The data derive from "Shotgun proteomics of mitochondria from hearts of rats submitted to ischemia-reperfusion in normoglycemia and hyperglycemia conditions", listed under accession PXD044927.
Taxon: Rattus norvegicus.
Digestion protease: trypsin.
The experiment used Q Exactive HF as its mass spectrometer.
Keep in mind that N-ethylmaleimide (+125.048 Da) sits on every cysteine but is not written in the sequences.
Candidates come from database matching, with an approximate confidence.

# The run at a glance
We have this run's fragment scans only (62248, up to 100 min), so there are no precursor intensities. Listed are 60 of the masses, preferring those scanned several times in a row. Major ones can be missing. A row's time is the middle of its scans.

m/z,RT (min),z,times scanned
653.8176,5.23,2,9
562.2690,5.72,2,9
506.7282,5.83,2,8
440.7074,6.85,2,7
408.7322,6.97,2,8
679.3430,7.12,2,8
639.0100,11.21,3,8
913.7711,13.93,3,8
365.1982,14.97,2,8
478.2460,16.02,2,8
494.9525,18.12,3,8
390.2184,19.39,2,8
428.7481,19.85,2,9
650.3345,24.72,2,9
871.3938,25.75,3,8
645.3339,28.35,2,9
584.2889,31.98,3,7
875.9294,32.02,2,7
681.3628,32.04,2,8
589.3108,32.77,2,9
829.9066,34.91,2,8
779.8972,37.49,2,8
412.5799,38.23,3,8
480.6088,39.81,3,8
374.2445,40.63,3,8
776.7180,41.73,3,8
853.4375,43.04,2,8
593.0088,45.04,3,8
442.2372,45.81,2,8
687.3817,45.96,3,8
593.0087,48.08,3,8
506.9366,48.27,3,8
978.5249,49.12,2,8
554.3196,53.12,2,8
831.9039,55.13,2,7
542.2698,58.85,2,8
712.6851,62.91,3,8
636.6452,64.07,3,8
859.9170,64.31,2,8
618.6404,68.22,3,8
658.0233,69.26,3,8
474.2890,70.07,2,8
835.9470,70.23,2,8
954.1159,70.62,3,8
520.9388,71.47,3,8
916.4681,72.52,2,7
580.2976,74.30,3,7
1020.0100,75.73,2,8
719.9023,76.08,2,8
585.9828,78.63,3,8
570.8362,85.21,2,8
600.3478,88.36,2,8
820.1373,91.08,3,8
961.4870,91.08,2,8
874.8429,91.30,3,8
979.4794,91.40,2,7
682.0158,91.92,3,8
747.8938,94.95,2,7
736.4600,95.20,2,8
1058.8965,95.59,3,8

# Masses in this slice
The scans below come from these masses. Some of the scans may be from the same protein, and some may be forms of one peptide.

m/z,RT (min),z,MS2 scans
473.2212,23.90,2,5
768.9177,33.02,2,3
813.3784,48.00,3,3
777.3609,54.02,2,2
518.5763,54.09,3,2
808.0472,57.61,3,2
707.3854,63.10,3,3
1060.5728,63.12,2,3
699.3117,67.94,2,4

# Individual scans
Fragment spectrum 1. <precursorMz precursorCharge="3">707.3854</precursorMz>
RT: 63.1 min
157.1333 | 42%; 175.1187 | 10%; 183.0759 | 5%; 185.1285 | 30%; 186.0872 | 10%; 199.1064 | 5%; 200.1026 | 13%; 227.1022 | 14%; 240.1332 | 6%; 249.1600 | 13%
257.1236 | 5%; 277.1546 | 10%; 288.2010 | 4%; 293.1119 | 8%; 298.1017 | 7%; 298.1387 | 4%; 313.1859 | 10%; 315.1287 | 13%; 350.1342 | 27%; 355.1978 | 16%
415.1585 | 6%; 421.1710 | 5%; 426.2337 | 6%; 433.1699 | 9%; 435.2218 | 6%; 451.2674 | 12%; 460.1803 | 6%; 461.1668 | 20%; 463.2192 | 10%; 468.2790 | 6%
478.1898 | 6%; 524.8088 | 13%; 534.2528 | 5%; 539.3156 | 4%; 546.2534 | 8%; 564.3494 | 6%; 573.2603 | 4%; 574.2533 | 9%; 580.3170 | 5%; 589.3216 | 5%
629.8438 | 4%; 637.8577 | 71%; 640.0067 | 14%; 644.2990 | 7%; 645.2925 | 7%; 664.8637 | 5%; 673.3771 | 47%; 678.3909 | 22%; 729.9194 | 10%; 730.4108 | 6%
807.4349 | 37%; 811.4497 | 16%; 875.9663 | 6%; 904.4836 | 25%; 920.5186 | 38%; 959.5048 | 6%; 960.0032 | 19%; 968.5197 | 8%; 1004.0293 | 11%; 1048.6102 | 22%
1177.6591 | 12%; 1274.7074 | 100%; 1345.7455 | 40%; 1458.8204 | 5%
Peak assignments:
y10+ 1274.7074
y10++ 637.8577
y11++ 673.3771
a2+ 157.1333
y11+ 1345.7455
y7+ 920.5186
y6+ 807.4349
b2+ 185.1285
int(GEY) 350.1342
y15++ 904.4836
y5+ 678.3909
y8+ 1048.6102
y16-NH3++ 960.0032
int(PEK) 355.1978
y13++ 811.4497
int(PE) 227.1022
int(YI-CO) 249.1600
int(QGE) 315.1287
int(AQ) 200.1026
y8++ 524.8088
y9+ 1177.6591
y3+ 451.2674
y17++ 1004.0293
int(GEYI) 463.2192
int(YI) 277.1546
y1+ 175.1187
int(QG) 186.0872
y12++ 729.9194
b3+ 313.1859
int(EY) 293.1119
y16++ 968.5197
b6-H2O+ 644.2990
b6-NH3+ 645.2925
int(QGEY) 478.1898
y14++ 875.9663
y16-H2O++ 959.5048
int(APEK) 426.2337
y4+ 564.3494
int(PEKI) 468.2790
int(PE-CO) 199.1064
y12+ 1458.8204
y11-NH3++ 664.8637
int(AQG) 257.1236
int(APE) 298.1387
y2+ 288.2010
Match: LAQGEYIAPEKIENIYLR, probability 99%
Protein: Long-chain-fatty-acid--CoA ligase 1 (Acsl1, P18163)

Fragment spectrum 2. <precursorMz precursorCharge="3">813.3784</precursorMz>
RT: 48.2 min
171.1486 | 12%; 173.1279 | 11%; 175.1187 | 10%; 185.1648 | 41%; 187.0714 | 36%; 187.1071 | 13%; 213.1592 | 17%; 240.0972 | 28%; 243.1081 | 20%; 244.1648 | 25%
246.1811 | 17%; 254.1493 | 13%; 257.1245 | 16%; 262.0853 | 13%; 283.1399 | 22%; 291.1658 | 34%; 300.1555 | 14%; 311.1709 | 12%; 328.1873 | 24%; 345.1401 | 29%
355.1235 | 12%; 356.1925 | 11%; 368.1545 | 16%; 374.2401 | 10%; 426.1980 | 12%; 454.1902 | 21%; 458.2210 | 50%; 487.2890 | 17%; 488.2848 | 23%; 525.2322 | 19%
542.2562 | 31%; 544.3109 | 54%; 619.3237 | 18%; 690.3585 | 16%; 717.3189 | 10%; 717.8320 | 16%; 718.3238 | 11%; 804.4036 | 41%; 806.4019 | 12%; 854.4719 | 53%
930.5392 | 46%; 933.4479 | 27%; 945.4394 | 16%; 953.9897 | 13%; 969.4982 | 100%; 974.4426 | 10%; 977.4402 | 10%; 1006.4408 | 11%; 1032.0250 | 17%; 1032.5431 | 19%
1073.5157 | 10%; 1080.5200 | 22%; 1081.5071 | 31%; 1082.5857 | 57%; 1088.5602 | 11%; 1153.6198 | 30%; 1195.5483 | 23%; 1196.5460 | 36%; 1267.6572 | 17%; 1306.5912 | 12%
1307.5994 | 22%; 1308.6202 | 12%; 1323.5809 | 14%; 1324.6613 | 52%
Peak assignments:
a2+ 185.1648
b3+ 328.1873
b2+ 213.1592
y2+ 246.1811
y8+ 945.4394
y17++ 1006.4408
b18-NH3++ 974.4426
y9+ 1073.5157
Match: LVDVEDM[Oxidation]NYQAAKGEGEVCVK, probability 90%
Protein: Long-chain-fatty-acid--CoA ligase 1 (Acsl1, P18163)
Apparently also in the isolation window: ATQQDFENAMNQVK [z=2] - y3+ 374.2401, y4+ 488.2848, y5+ 619.3237, y6+ 690.3585, y7+ 804.4036, y8+ 933.4479, y9+ 1080.5200, y10+ 1195.5483

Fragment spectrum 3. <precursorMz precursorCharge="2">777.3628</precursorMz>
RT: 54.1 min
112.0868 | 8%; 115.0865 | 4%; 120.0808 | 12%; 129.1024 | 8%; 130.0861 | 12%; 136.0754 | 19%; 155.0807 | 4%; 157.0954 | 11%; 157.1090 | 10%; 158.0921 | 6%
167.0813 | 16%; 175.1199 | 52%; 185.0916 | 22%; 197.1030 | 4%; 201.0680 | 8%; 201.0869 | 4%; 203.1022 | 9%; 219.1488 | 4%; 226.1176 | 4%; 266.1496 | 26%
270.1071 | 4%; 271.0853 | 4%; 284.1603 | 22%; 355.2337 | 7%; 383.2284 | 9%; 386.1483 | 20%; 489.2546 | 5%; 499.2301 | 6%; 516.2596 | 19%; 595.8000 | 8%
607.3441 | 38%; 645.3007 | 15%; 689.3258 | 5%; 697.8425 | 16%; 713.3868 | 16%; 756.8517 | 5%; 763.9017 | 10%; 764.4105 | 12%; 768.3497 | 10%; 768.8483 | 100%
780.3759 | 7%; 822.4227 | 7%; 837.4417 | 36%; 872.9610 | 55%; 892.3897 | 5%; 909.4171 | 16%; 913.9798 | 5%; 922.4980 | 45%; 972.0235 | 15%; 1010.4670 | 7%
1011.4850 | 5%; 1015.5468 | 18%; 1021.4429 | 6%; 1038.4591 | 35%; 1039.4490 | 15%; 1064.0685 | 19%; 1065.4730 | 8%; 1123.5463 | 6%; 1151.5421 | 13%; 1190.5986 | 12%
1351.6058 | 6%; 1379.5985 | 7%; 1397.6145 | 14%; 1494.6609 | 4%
Peak assignments:
parent-NH3++ 768.8483
y1+ 175.1199
b9+ 1038.4591
y2-NH3+ 386.1483
y3+ 516.2596
b8+ 909.4171
y4+ 645.3007
y11+ 1397.6145
b10+ 1151.5421
immonium F 120.0808
parent-H2O++ 768.3497
y1-H2O+ 157.1090
y8+ 1065.4730
immonium R-NH3 112.0868
b11+ 1379.5985
b7+ 780.3759
a9+ 1010.4670
y1-NH3+ 158.0921
a10+ 1123.5463
y3-NH3+ 499.2301
a11+ 1351.6058
b9-NH3+ 1021.4429
b4+ 489.2546
b8-NH3+ 892.3897
b2-NH3+ 197.1030
Match: RGFQGSFEELCR, probability 99%
Protein: Long-chain-fatty-acid--CoA ligase 1 (Acsl1, P18163)

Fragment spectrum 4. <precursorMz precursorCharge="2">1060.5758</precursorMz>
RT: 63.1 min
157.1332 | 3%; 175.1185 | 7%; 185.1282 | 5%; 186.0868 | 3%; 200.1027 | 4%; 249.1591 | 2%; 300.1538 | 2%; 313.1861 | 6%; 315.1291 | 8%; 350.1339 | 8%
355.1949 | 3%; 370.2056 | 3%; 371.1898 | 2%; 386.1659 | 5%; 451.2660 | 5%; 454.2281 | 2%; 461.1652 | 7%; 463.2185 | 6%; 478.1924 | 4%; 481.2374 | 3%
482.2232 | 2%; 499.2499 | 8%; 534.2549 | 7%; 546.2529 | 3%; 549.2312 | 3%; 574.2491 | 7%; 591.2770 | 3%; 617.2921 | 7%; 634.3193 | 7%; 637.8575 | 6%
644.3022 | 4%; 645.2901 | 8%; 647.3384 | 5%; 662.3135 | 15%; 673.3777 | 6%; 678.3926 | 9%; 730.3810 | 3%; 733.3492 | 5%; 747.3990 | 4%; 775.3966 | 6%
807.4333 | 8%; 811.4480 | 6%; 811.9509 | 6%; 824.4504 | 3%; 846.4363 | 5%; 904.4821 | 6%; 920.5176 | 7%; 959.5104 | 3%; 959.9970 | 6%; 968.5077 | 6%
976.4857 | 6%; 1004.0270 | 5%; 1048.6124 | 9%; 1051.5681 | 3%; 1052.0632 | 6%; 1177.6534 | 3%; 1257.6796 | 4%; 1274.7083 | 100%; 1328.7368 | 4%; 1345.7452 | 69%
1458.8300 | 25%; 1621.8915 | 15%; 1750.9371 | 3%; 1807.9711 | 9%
Same neutral mass as scan 1, at another charge and at about the same time. The peaks in common include scan 1's y10++, y11+, y11++, y12+, y13++, y15++, y16++ and y17++.
Peak assignments:
y10+ 1274.7083
y11+ 1345.7452
y12+ 1458.8300
b6+ 662.3135
y13+ 1621.8915
y15+ 1807.9711
y8+ 1048.6124
y5+ 678.3926
b5+ 499.2499
y6+ 807.4333
int(QGE) 315.1291
int(GEY) 350.1339
b6-NH3+ 645.2901
y7+ 920.5176
y1+ 175.1185
a6+ 634.3193
y16-NH3++ 959.9970
y16++ 968.5077
b3+ 313.1861
y15++ 904.4821
y13++ isotope 811.9509
y11++ 673.3777
y10++ 637.8575
b7+ 775.3966
int(GEYI) 463.2185
parent-NH3++ 1052.0632
y13++ 811.4480
y3+ 451.2660
int(AQGE) 386.1659
y17++ 1004.0270
b8+ 846.4363
b2+ 185.1282
int(QGEY) 478.1924
y10-NH3+ 1257.6796
b6-H2O+ 644.3022
a7+ 747.3990
int(AQ) 200.1027
y9+ 1177.6534
b5-H2O+ 481.2374
int(QG) 186.0868
y16-H2O++ 959.5104
b4+ 370.2056
parent-H2O++ 1051.5681
y14+ 1750.9371
a2+ 157.1332
int(PEK) 355.1949
b5-NH3+ 482.2232
Match: LAQGEYIAPEKIENIYLR, probability 99%
Protein: Long-chain-fatty-acid--CoA ligase 1 (Acsl1, P18163)

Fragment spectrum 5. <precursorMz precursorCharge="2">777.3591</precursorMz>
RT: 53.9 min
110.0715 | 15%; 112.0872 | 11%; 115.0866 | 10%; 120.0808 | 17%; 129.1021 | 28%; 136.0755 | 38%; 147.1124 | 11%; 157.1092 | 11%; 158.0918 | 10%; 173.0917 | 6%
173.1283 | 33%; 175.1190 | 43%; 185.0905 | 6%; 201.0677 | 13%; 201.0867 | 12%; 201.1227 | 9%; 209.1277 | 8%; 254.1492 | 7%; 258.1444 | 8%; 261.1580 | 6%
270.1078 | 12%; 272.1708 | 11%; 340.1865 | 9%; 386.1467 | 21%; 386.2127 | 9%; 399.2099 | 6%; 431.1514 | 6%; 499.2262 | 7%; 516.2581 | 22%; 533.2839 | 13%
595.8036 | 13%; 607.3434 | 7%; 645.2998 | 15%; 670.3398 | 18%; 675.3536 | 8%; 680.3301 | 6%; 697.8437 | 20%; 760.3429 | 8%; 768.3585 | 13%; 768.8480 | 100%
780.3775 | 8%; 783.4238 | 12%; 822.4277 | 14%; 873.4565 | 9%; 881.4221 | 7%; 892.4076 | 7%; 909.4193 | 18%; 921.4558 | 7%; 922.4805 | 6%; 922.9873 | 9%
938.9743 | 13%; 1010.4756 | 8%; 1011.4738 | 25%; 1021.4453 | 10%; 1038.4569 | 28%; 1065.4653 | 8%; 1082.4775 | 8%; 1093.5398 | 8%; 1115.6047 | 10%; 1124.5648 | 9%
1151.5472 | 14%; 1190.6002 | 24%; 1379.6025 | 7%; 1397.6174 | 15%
The same precursor as scan 3 and at about the same time. Shared peaks include that scan's b9+, b10+, b11+, y1+, y3+, y4+, y8+ and y11+.
Peak assignments:
parent-NH3++ 768.8480
y1+ 175.1190
b9+ 1038.4569
y3+ 516.2581
y2-NH3+ 386.1467
b8+ 909.4193
immonium F 120.0808
y4+ 645.2998
y11+ 1397.6174
b10+ 1151.5472
parent-H2O++ 768.3585
y1-H2O+ 157.1092
immonium R-NH3 112.0872
y1-NH3+ 158.0918
b9-NH3+ 1021.4453
b7+ 780.3775
y8+ 1065.4653
b11+ 1379.6025
a8+ 881.4221
Match: RGFQGSFEELCR, probability 99%
Protein: Long-chain-fatty-acid--CoA ligase 1 (Acsl1, P18163)

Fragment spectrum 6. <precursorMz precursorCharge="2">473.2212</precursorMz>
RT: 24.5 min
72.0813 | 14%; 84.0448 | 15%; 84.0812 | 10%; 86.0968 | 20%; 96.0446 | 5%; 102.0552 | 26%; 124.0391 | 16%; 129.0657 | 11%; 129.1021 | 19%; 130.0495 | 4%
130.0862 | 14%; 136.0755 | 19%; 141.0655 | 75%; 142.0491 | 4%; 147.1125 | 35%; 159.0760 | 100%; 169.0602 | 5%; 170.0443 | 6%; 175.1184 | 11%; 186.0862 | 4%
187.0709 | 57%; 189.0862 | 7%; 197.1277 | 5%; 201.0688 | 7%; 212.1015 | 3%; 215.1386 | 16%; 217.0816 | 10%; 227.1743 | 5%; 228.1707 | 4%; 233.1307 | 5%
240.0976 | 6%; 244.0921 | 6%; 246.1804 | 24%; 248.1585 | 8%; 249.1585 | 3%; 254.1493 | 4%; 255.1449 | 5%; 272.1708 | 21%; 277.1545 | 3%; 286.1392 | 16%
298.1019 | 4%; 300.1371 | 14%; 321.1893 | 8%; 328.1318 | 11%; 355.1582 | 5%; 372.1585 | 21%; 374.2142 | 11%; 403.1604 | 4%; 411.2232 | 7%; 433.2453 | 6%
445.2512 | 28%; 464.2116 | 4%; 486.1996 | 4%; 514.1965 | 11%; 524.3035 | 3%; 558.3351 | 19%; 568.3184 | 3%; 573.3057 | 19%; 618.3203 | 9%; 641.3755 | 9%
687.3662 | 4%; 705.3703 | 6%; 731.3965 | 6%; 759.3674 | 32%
Peak assignments:
a2+ 159.0760
b2+ 187.0709
y1+ 147.1125
y6+ 759.3674
immonium E 102.0552
y2+ 246.1804
y4+ 573.3057
y1-H2O+ 129.1021
int(GEV) 286.1392
immonium E-H2O 84.0448
immonium V 72.0813
y1-NH3+ 130.0862
int(GEVC) 514.1965
immonium K-NH3 84.0812
b3+ 244.0921
b2-H2O+ 169.0602
parent-H2O++ 464.2116
y2-H2O+ 228.1707
Match: GEGEVCVK, probability 95%
Protein: Long-chain-fatty-acid--CoA ligase 1 (Acsl1, P18163)

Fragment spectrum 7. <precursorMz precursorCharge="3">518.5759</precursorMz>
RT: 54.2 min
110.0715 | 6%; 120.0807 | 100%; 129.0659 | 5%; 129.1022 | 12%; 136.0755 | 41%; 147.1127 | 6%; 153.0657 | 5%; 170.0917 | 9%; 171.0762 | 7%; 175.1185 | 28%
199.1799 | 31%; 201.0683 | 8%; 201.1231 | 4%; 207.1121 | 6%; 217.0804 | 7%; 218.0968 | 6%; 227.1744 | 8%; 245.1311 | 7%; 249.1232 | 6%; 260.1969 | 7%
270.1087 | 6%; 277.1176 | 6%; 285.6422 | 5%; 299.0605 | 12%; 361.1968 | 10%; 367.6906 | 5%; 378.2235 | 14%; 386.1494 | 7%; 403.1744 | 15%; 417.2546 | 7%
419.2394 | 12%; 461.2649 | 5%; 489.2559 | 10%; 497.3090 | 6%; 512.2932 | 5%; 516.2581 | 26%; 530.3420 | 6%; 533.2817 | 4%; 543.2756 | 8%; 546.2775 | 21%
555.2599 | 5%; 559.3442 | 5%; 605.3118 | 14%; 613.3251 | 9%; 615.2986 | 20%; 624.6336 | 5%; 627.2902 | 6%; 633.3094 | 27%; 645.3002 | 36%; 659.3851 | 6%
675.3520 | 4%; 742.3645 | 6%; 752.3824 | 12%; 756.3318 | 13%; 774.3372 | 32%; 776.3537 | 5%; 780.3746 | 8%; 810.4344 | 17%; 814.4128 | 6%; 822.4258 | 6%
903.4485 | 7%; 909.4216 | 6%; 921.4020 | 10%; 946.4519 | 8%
Same neutral mass as scan 5, at another charge and at about the same time. The peaks in common include scan 5's b7+, b8+, y1+, y3+ and y4+.
Peak assignments:
immonium F 120.0807
y4+ 645.3002
y5+ 774.3372
y1+ 175.1185
b6+ 633.3094
y3+ 516.2581
b5+ 546.2775
b6-H2O+ 615.2986
y2+ 403.1744
a6+ 605.3118
y5-H2O+ 756.3318
a7+ 752.3824
b3+ 361.1968
y6+ 921.4020
b4+ 489.2559
b7+ 780.3746
y2-NH3+ 386.1494
b4++ 245.1311
y4-H2O+ 627.2902
int(FE-CO) 249.1232
int(FE) 277.1176
b8+ 909.4216
Match: RGFQGSFEELCR, probability 99%
Protein: Long-chain-fatty-acid--CoA ligase 1 (Acsl1, P18163)

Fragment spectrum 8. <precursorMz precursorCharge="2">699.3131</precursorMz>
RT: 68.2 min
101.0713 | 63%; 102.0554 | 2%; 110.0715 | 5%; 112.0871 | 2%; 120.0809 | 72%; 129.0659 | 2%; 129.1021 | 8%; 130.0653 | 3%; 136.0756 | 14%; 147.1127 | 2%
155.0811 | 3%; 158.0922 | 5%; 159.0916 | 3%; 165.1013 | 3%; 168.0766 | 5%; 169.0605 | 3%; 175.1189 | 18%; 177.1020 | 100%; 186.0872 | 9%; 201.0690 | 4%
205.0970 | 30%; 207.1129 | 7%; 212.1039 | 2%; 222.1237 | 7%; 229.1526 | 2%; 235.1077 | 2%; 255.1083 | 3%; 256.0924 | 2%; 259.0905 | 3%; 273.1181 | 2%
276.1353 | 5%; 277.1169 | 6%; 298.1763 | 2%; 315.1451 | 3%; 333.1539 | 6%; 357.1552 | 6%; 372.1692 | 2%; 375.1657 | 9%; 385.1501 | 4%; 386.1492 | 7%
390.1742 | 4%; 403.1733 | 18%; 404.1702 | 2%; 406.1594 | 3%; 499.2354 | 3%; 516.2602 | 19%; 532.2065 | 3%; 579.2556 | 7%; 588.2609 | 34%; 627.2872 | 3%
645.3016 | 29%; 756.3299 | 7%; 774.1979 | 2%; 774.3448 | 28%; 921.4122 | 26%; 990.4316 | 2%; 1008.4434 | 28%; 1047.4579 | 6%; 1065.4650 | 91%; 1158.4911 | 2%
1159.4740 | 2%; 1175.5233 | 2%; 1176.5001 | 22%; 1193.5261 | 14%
Compared with scan 5, the neutral mass is about 156.09 Da lighter. The peaks in common include that scan's y1+, y3+, y4+ and y8+.
Peak assignments:
a2+ 177.1020
y8+ 1065.4650
immonium F 120.0809
immonium Q 101.0713
y9-H2O++ 588.2609
b2+ 205.0970
y4+ 645.3016
y5+ 774.3448
y7+ 1008.4434
y6+ 921.4122
y9-NH3+ 1176.5001
y3+ 516.2602
y1+ 175.1189
y2+ 403.1733
y9+ 1193.5261
int(QG) 186.0872
y2-NH3+ 386.1492
y5-H2O+ 756.3299
int(SF-CO) 207.1129
y8-H2O+ 1047.4579
b3+ 333.1539
int(FE) 277.1169
int(FQ) 276.1353
y1-NH3+ 158.0922
b4+ 390.1742
int(FEE) 406.1594
int(QGS-H2O) 255.1083
int(EE) 259.0905
y3-NH3+ 499.2354
b3-H2O+ 315.1451
y4-H2O+ 627.2872
int(SF) 235.1077
int(QGS) 273.1181
immonium R-NH3 112.0871
b4-H2O+ 372.1692
y9-H2O+ 1175.5233
immonium E 102.0554
y7-H2O+ 990.4316
Match: GFQGSFEELCR, probability 99%
Protein: Long-chain-fatty-acid--CoA ligase 1 (Acsl1, P18163)

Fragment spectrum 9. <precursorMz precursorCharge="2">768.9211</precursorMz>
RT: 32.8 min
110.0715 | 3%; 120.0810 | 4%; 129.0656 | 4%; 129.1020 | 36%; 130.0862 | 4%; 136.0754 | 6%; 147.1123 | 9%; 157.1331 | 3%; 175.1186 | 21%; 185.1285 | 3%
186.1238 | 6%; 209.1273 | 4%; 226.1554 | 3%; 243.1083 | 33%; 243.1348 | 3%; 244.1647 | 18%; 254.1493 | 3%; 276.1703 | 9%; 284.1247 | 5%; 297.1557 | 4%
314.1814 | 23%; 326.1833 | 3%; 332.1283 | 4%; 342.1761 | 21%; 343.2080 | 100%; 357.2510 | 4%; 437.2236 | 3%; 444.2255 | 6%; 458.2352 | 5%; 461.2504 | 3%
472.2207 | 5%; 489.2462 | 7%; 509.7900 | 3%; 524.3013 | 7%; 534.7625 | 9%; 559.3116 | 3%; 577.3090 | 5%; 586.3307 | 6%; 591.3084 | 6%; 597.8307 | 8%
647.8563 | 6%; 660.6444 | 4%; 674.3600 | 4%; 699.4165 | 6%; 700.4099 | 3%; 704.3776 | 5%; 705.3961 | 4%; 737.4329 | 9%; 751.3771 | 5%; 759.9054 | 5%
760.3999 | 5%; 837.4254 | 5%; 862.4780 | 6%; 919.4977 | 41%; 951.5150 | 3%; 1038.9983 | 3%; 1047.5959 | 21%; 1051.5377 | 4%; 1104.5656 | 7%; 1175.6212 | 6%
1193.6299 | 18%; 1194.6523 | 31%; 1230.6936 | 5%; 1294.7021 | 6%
Peak assignments:
y3+ 343.2080
y8+ 919.4977
b3+ 243.1083
y10+ 1194.6523
a4+ 314.1814
y9+ 1047.5959
y1+ 175.1186
b4+ 342.1761
b11+ 1193.6299
int(FK) 276.1703
y10++ 597.8307
b5+ 489.2462
y9++ 524.3013
y7+ 862.4780
int(KG) 186.1238
y6+ 699.4165
immonium Y 136.0754
b11-H2O+ 1175.6212
y5+ 586.3307
b8+ 837.4254
y4+ 458.2352
int(DPA) 284.1247
parent-NH3++ 759.9054
b5-NH3+ 472.2207
immonium F 120.0810
b2+ 129.0656
b7+ 674.3600
y3-NH3+ 326.1833
a5+ 461.2504
Match: GANVFKGYLKDPAR via the M+1 peak, probability 99%
Protein: Long-chain-fatty-acid--CoA ligase 1 (Acsl1, P18163)

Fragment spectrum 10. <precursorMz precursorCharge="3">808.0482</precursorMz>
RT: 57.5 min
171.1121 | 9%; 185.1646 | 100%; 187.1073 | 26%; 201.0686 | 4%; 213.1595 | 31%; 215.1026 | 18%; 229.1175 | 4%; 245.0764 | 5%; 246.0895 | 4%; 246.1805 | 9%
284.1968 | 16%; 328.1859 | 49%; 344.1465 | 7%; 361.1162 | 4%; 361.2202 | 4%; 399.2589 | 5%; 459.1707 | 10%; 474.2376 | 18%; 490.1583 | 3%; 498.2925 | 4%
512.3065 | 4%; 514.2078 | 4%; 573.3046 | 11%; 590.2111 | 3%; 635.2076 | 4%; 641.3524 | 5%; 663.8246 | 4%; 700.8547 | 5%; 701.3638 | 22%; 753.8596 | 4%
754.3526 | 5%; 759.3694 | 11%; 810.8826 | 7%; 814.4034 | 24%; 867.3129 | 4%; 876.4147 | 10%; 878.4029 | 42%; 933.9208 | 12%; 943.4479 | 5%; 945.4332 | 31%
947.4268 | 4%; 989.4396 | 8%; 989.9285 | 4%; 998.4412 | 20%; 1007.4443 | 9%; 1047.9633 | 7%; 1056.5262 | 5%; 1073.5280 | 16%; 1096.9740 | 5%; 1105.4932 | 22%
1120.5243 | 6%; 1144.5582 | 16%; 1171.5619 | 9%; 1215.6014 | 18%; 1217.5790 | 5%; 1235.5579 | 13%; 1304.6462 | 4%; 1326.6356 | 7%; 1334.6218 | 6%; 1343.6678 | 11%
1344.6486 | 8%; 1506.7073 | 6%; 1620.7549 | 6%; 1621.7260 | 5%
Compared with scan 2, this peptide measures about 15.99 Da lighter. Shared peaks include that scan's b2+, b3+, y2+, y8+ and y9+. Shifted by that mass, divided by the ion's charge: scan 2's y17++ to 998.4412.
Peak assignments:
a2+ 185.1646
b3+ 328.1859
b2+ 213.1595
y8+ 945.4332
int(VD-CO) 187.1073
y19++ 1105.4932
y17++ 998.4412
y3+ 474.2376
y11+ 1215.6014
int(VD) 215.1026
y9+ 1073.5280
y10+ 1144.5582
y16++ 933.9208
y6+ 759.3694
y4+ 573.3046
y12+ 1343.6678
y15++ 876.4147
int(DVED) 459.1707
y2+ 246.1805
y17-H2O++ 989.4396
y12-NH3+ 1326.6356
int(DVE) 344.1465
y14++ 810.8826
y14+ 1620.7549
y19-NH3++ 1096.9740
int(ED) 245.0764
int(DMN) 361.1162
int(VE) 229.1175
int(MN) 246.0895
y17-NH3++ 989.9285
y12-NH3++ 663.8246
y13++ 753.8596
int(EDMN) 490.1583
Match: LVDVEDMNYQAAKGEGEVCVK, probability 99%
Protein: Long-chain-fatty-acid--CoA ligase 1 (Acsl1, P18163)

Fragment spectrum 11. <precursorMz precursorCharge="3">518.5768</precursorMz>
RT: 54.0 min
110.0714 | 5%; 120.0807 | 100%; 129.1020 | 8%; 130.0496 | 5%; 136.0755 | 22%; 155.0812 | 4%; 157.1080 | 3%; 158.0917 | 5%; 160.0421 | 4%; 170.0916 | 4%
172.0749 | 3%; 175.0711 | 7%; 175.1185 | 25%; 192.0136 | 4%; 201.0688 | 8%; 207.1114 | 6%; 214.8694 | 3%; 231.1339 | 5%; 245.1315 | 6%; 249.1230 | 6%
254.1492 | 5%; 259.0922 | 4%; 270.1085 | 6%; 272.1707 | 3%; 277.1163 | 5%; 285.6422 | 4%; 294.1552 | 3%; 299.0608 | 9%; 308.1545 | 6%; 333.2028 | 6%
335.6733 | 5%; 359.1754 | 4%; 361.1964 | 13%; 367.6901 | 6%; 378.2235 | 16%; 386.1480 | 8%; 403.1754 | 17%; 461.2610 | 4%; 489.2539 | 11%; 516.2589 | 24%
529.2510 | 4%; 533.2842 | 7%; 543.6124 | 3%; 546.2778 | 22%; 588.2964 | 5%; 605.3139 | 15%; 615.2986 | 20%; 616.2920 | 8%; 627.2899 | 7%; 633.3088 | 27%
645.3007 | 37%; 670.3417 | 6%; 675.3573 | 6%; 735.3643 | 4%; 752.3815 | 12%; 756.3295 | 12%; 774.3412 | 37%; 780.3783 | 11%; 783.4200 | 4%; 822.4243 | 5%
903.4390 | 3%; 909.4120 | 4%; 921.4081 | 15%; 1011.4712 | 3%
The same neutral mass as scan 3, at another charge and at about the same time. Recurring here: scan 3's b4+, b7+, b8+, y1+, y3+ and y4+.
Peak assignments:
immonium F 120.0807
y5+ 774.3412
y4+ 645.3007
b6+ 633.3088
y1+ 175.1185
y3+ 516.2589
b5+ 546.2778
b6-H2O+ 615.2986
y2+ 403.1754
a6+ 605.3139
y6+ 921.4081
b3+ 361.1964
a7+ 752.3815
y5-H2O+ 756.3295
b4+ 489.2539
b7+ 780.3783
y2-NH3+ 386.1480
y4-H2O+ 627.2899
b4++ 245.1315
int(FE-CO) 249.1230
b6-H2O++ 308.1545
a3+ 333.2028
int(FE) 277.1163
y1-NH3+ 158.0917
int(EE) 259.0922
b8+ 909.4120
b5-NH3+ 529.2510
a4+ 461.2610
y1-H2O+ 157.1080
Match: RGFQGSFEELCR, probability 99%
Protein: Long-chain-fatty-acid--CoA ligase 1 (Acsl1, P18163)

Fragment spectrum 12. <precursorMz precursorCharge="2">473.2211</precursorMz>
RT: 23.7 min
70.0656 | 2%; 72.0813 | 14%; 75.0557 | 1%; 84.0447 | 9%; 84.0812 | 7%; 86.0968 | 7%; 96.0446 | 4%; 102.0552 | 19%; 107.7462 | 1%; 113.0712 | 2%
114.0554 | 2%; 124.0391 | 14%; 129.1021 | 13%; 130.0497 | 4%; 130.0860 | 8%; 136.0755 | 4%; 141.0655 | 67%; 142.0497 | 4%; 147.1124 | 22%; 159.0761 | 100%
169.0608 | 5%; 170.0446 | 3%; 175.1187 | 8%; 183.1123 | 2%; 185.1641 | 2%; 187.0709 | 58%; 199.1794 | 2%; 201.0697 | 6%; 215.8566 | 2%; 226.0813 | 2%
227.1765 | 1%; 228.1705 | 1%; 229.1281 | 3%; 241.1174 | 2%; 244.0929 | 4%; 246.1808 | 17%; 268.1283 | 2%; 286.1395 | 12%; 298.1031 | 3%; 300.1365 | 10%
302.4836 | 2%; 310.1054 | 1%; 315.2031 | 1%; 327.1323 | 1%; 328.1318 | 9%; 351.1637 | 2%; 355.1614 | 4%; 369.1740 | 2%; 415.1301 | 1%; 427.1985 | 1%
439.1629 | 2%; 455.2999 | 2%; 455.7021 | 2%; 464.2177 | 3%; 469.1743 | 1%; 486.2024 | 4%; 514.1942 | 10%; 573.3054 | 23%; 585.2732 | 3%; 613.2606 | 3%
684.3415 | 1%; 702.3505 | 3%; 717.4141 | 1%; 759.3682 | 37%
Same precursor as scan 6. Recurring here: scan 6's b2+, b3+, y1+, y2+, y4+ and y6+.
Peak assignments:
a2+ 159.0761
b2+ 187.0709
y6+ 759.3682
y4+ 573.3054
y1+ 147.1124
immonium E 102.0552
y2+ 246.1808
immonium V 72.0813
y1-H2O+ 129.1021
int(GEV) 286.1395
int(GEVC) 514.1942
int(VC-CO) 300.1365
int(VC) 328.1318
immonium E-H2O 84.0447
y1-NH3+ 130.0860
immonium K-NH3 84.0812
b2-H2O+ 169.0608
b3+ 244.0929
parent-H2O++ 464.2177
y5+ 702.3505
b3-H2O+ 226.0813
int(GEV-H2O) 268.1283
y5-H2O+ 684.3415
y2-H2O+ 228.1705
int(VCV) 427.1985
Match: GEGEVCVK, probability 98%
Protein: Long-chain-fatty-acid--CoA ligase 1 (Acsl1, P18163)

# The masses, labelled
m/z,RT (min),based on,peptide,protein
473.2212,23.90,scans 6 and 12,GEGEVCVK,Acsl1
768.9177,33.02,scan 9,GANVFKGYLKDPAR via the M+1 peak,Acsl1
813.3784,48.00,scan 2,LVDVEDM[Oxidation]NYQAAKGEGEVCVK,Acsl1
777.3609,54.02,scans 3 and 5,RGFQGSFEELCR,Acsl1
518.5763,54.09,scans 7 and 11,RGFQGSFEELCR,Acsl1
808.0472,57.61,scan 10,LVDVEDMNYQAAKGEGEVCVK,Acsl1
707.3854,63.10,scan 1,LAQGEYIAPEKIENIYLR,Acsl1
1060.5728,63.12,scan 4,LAQGEYIAPEKIENIYLR,Acsl1
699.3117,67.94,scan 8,GFQGSFEELCR,Acsl1

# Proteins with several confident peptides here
- Scans 1, 2, 3, 4, 5, 6, 7, 8, 9, 10, 11 and 12: 6 peptides of Long-chain-fatty-acid--CoA ligase 1 (Acsl1, P18163). These scans cover residues 492-526, 563-580 and 616-627 of its 699 residues.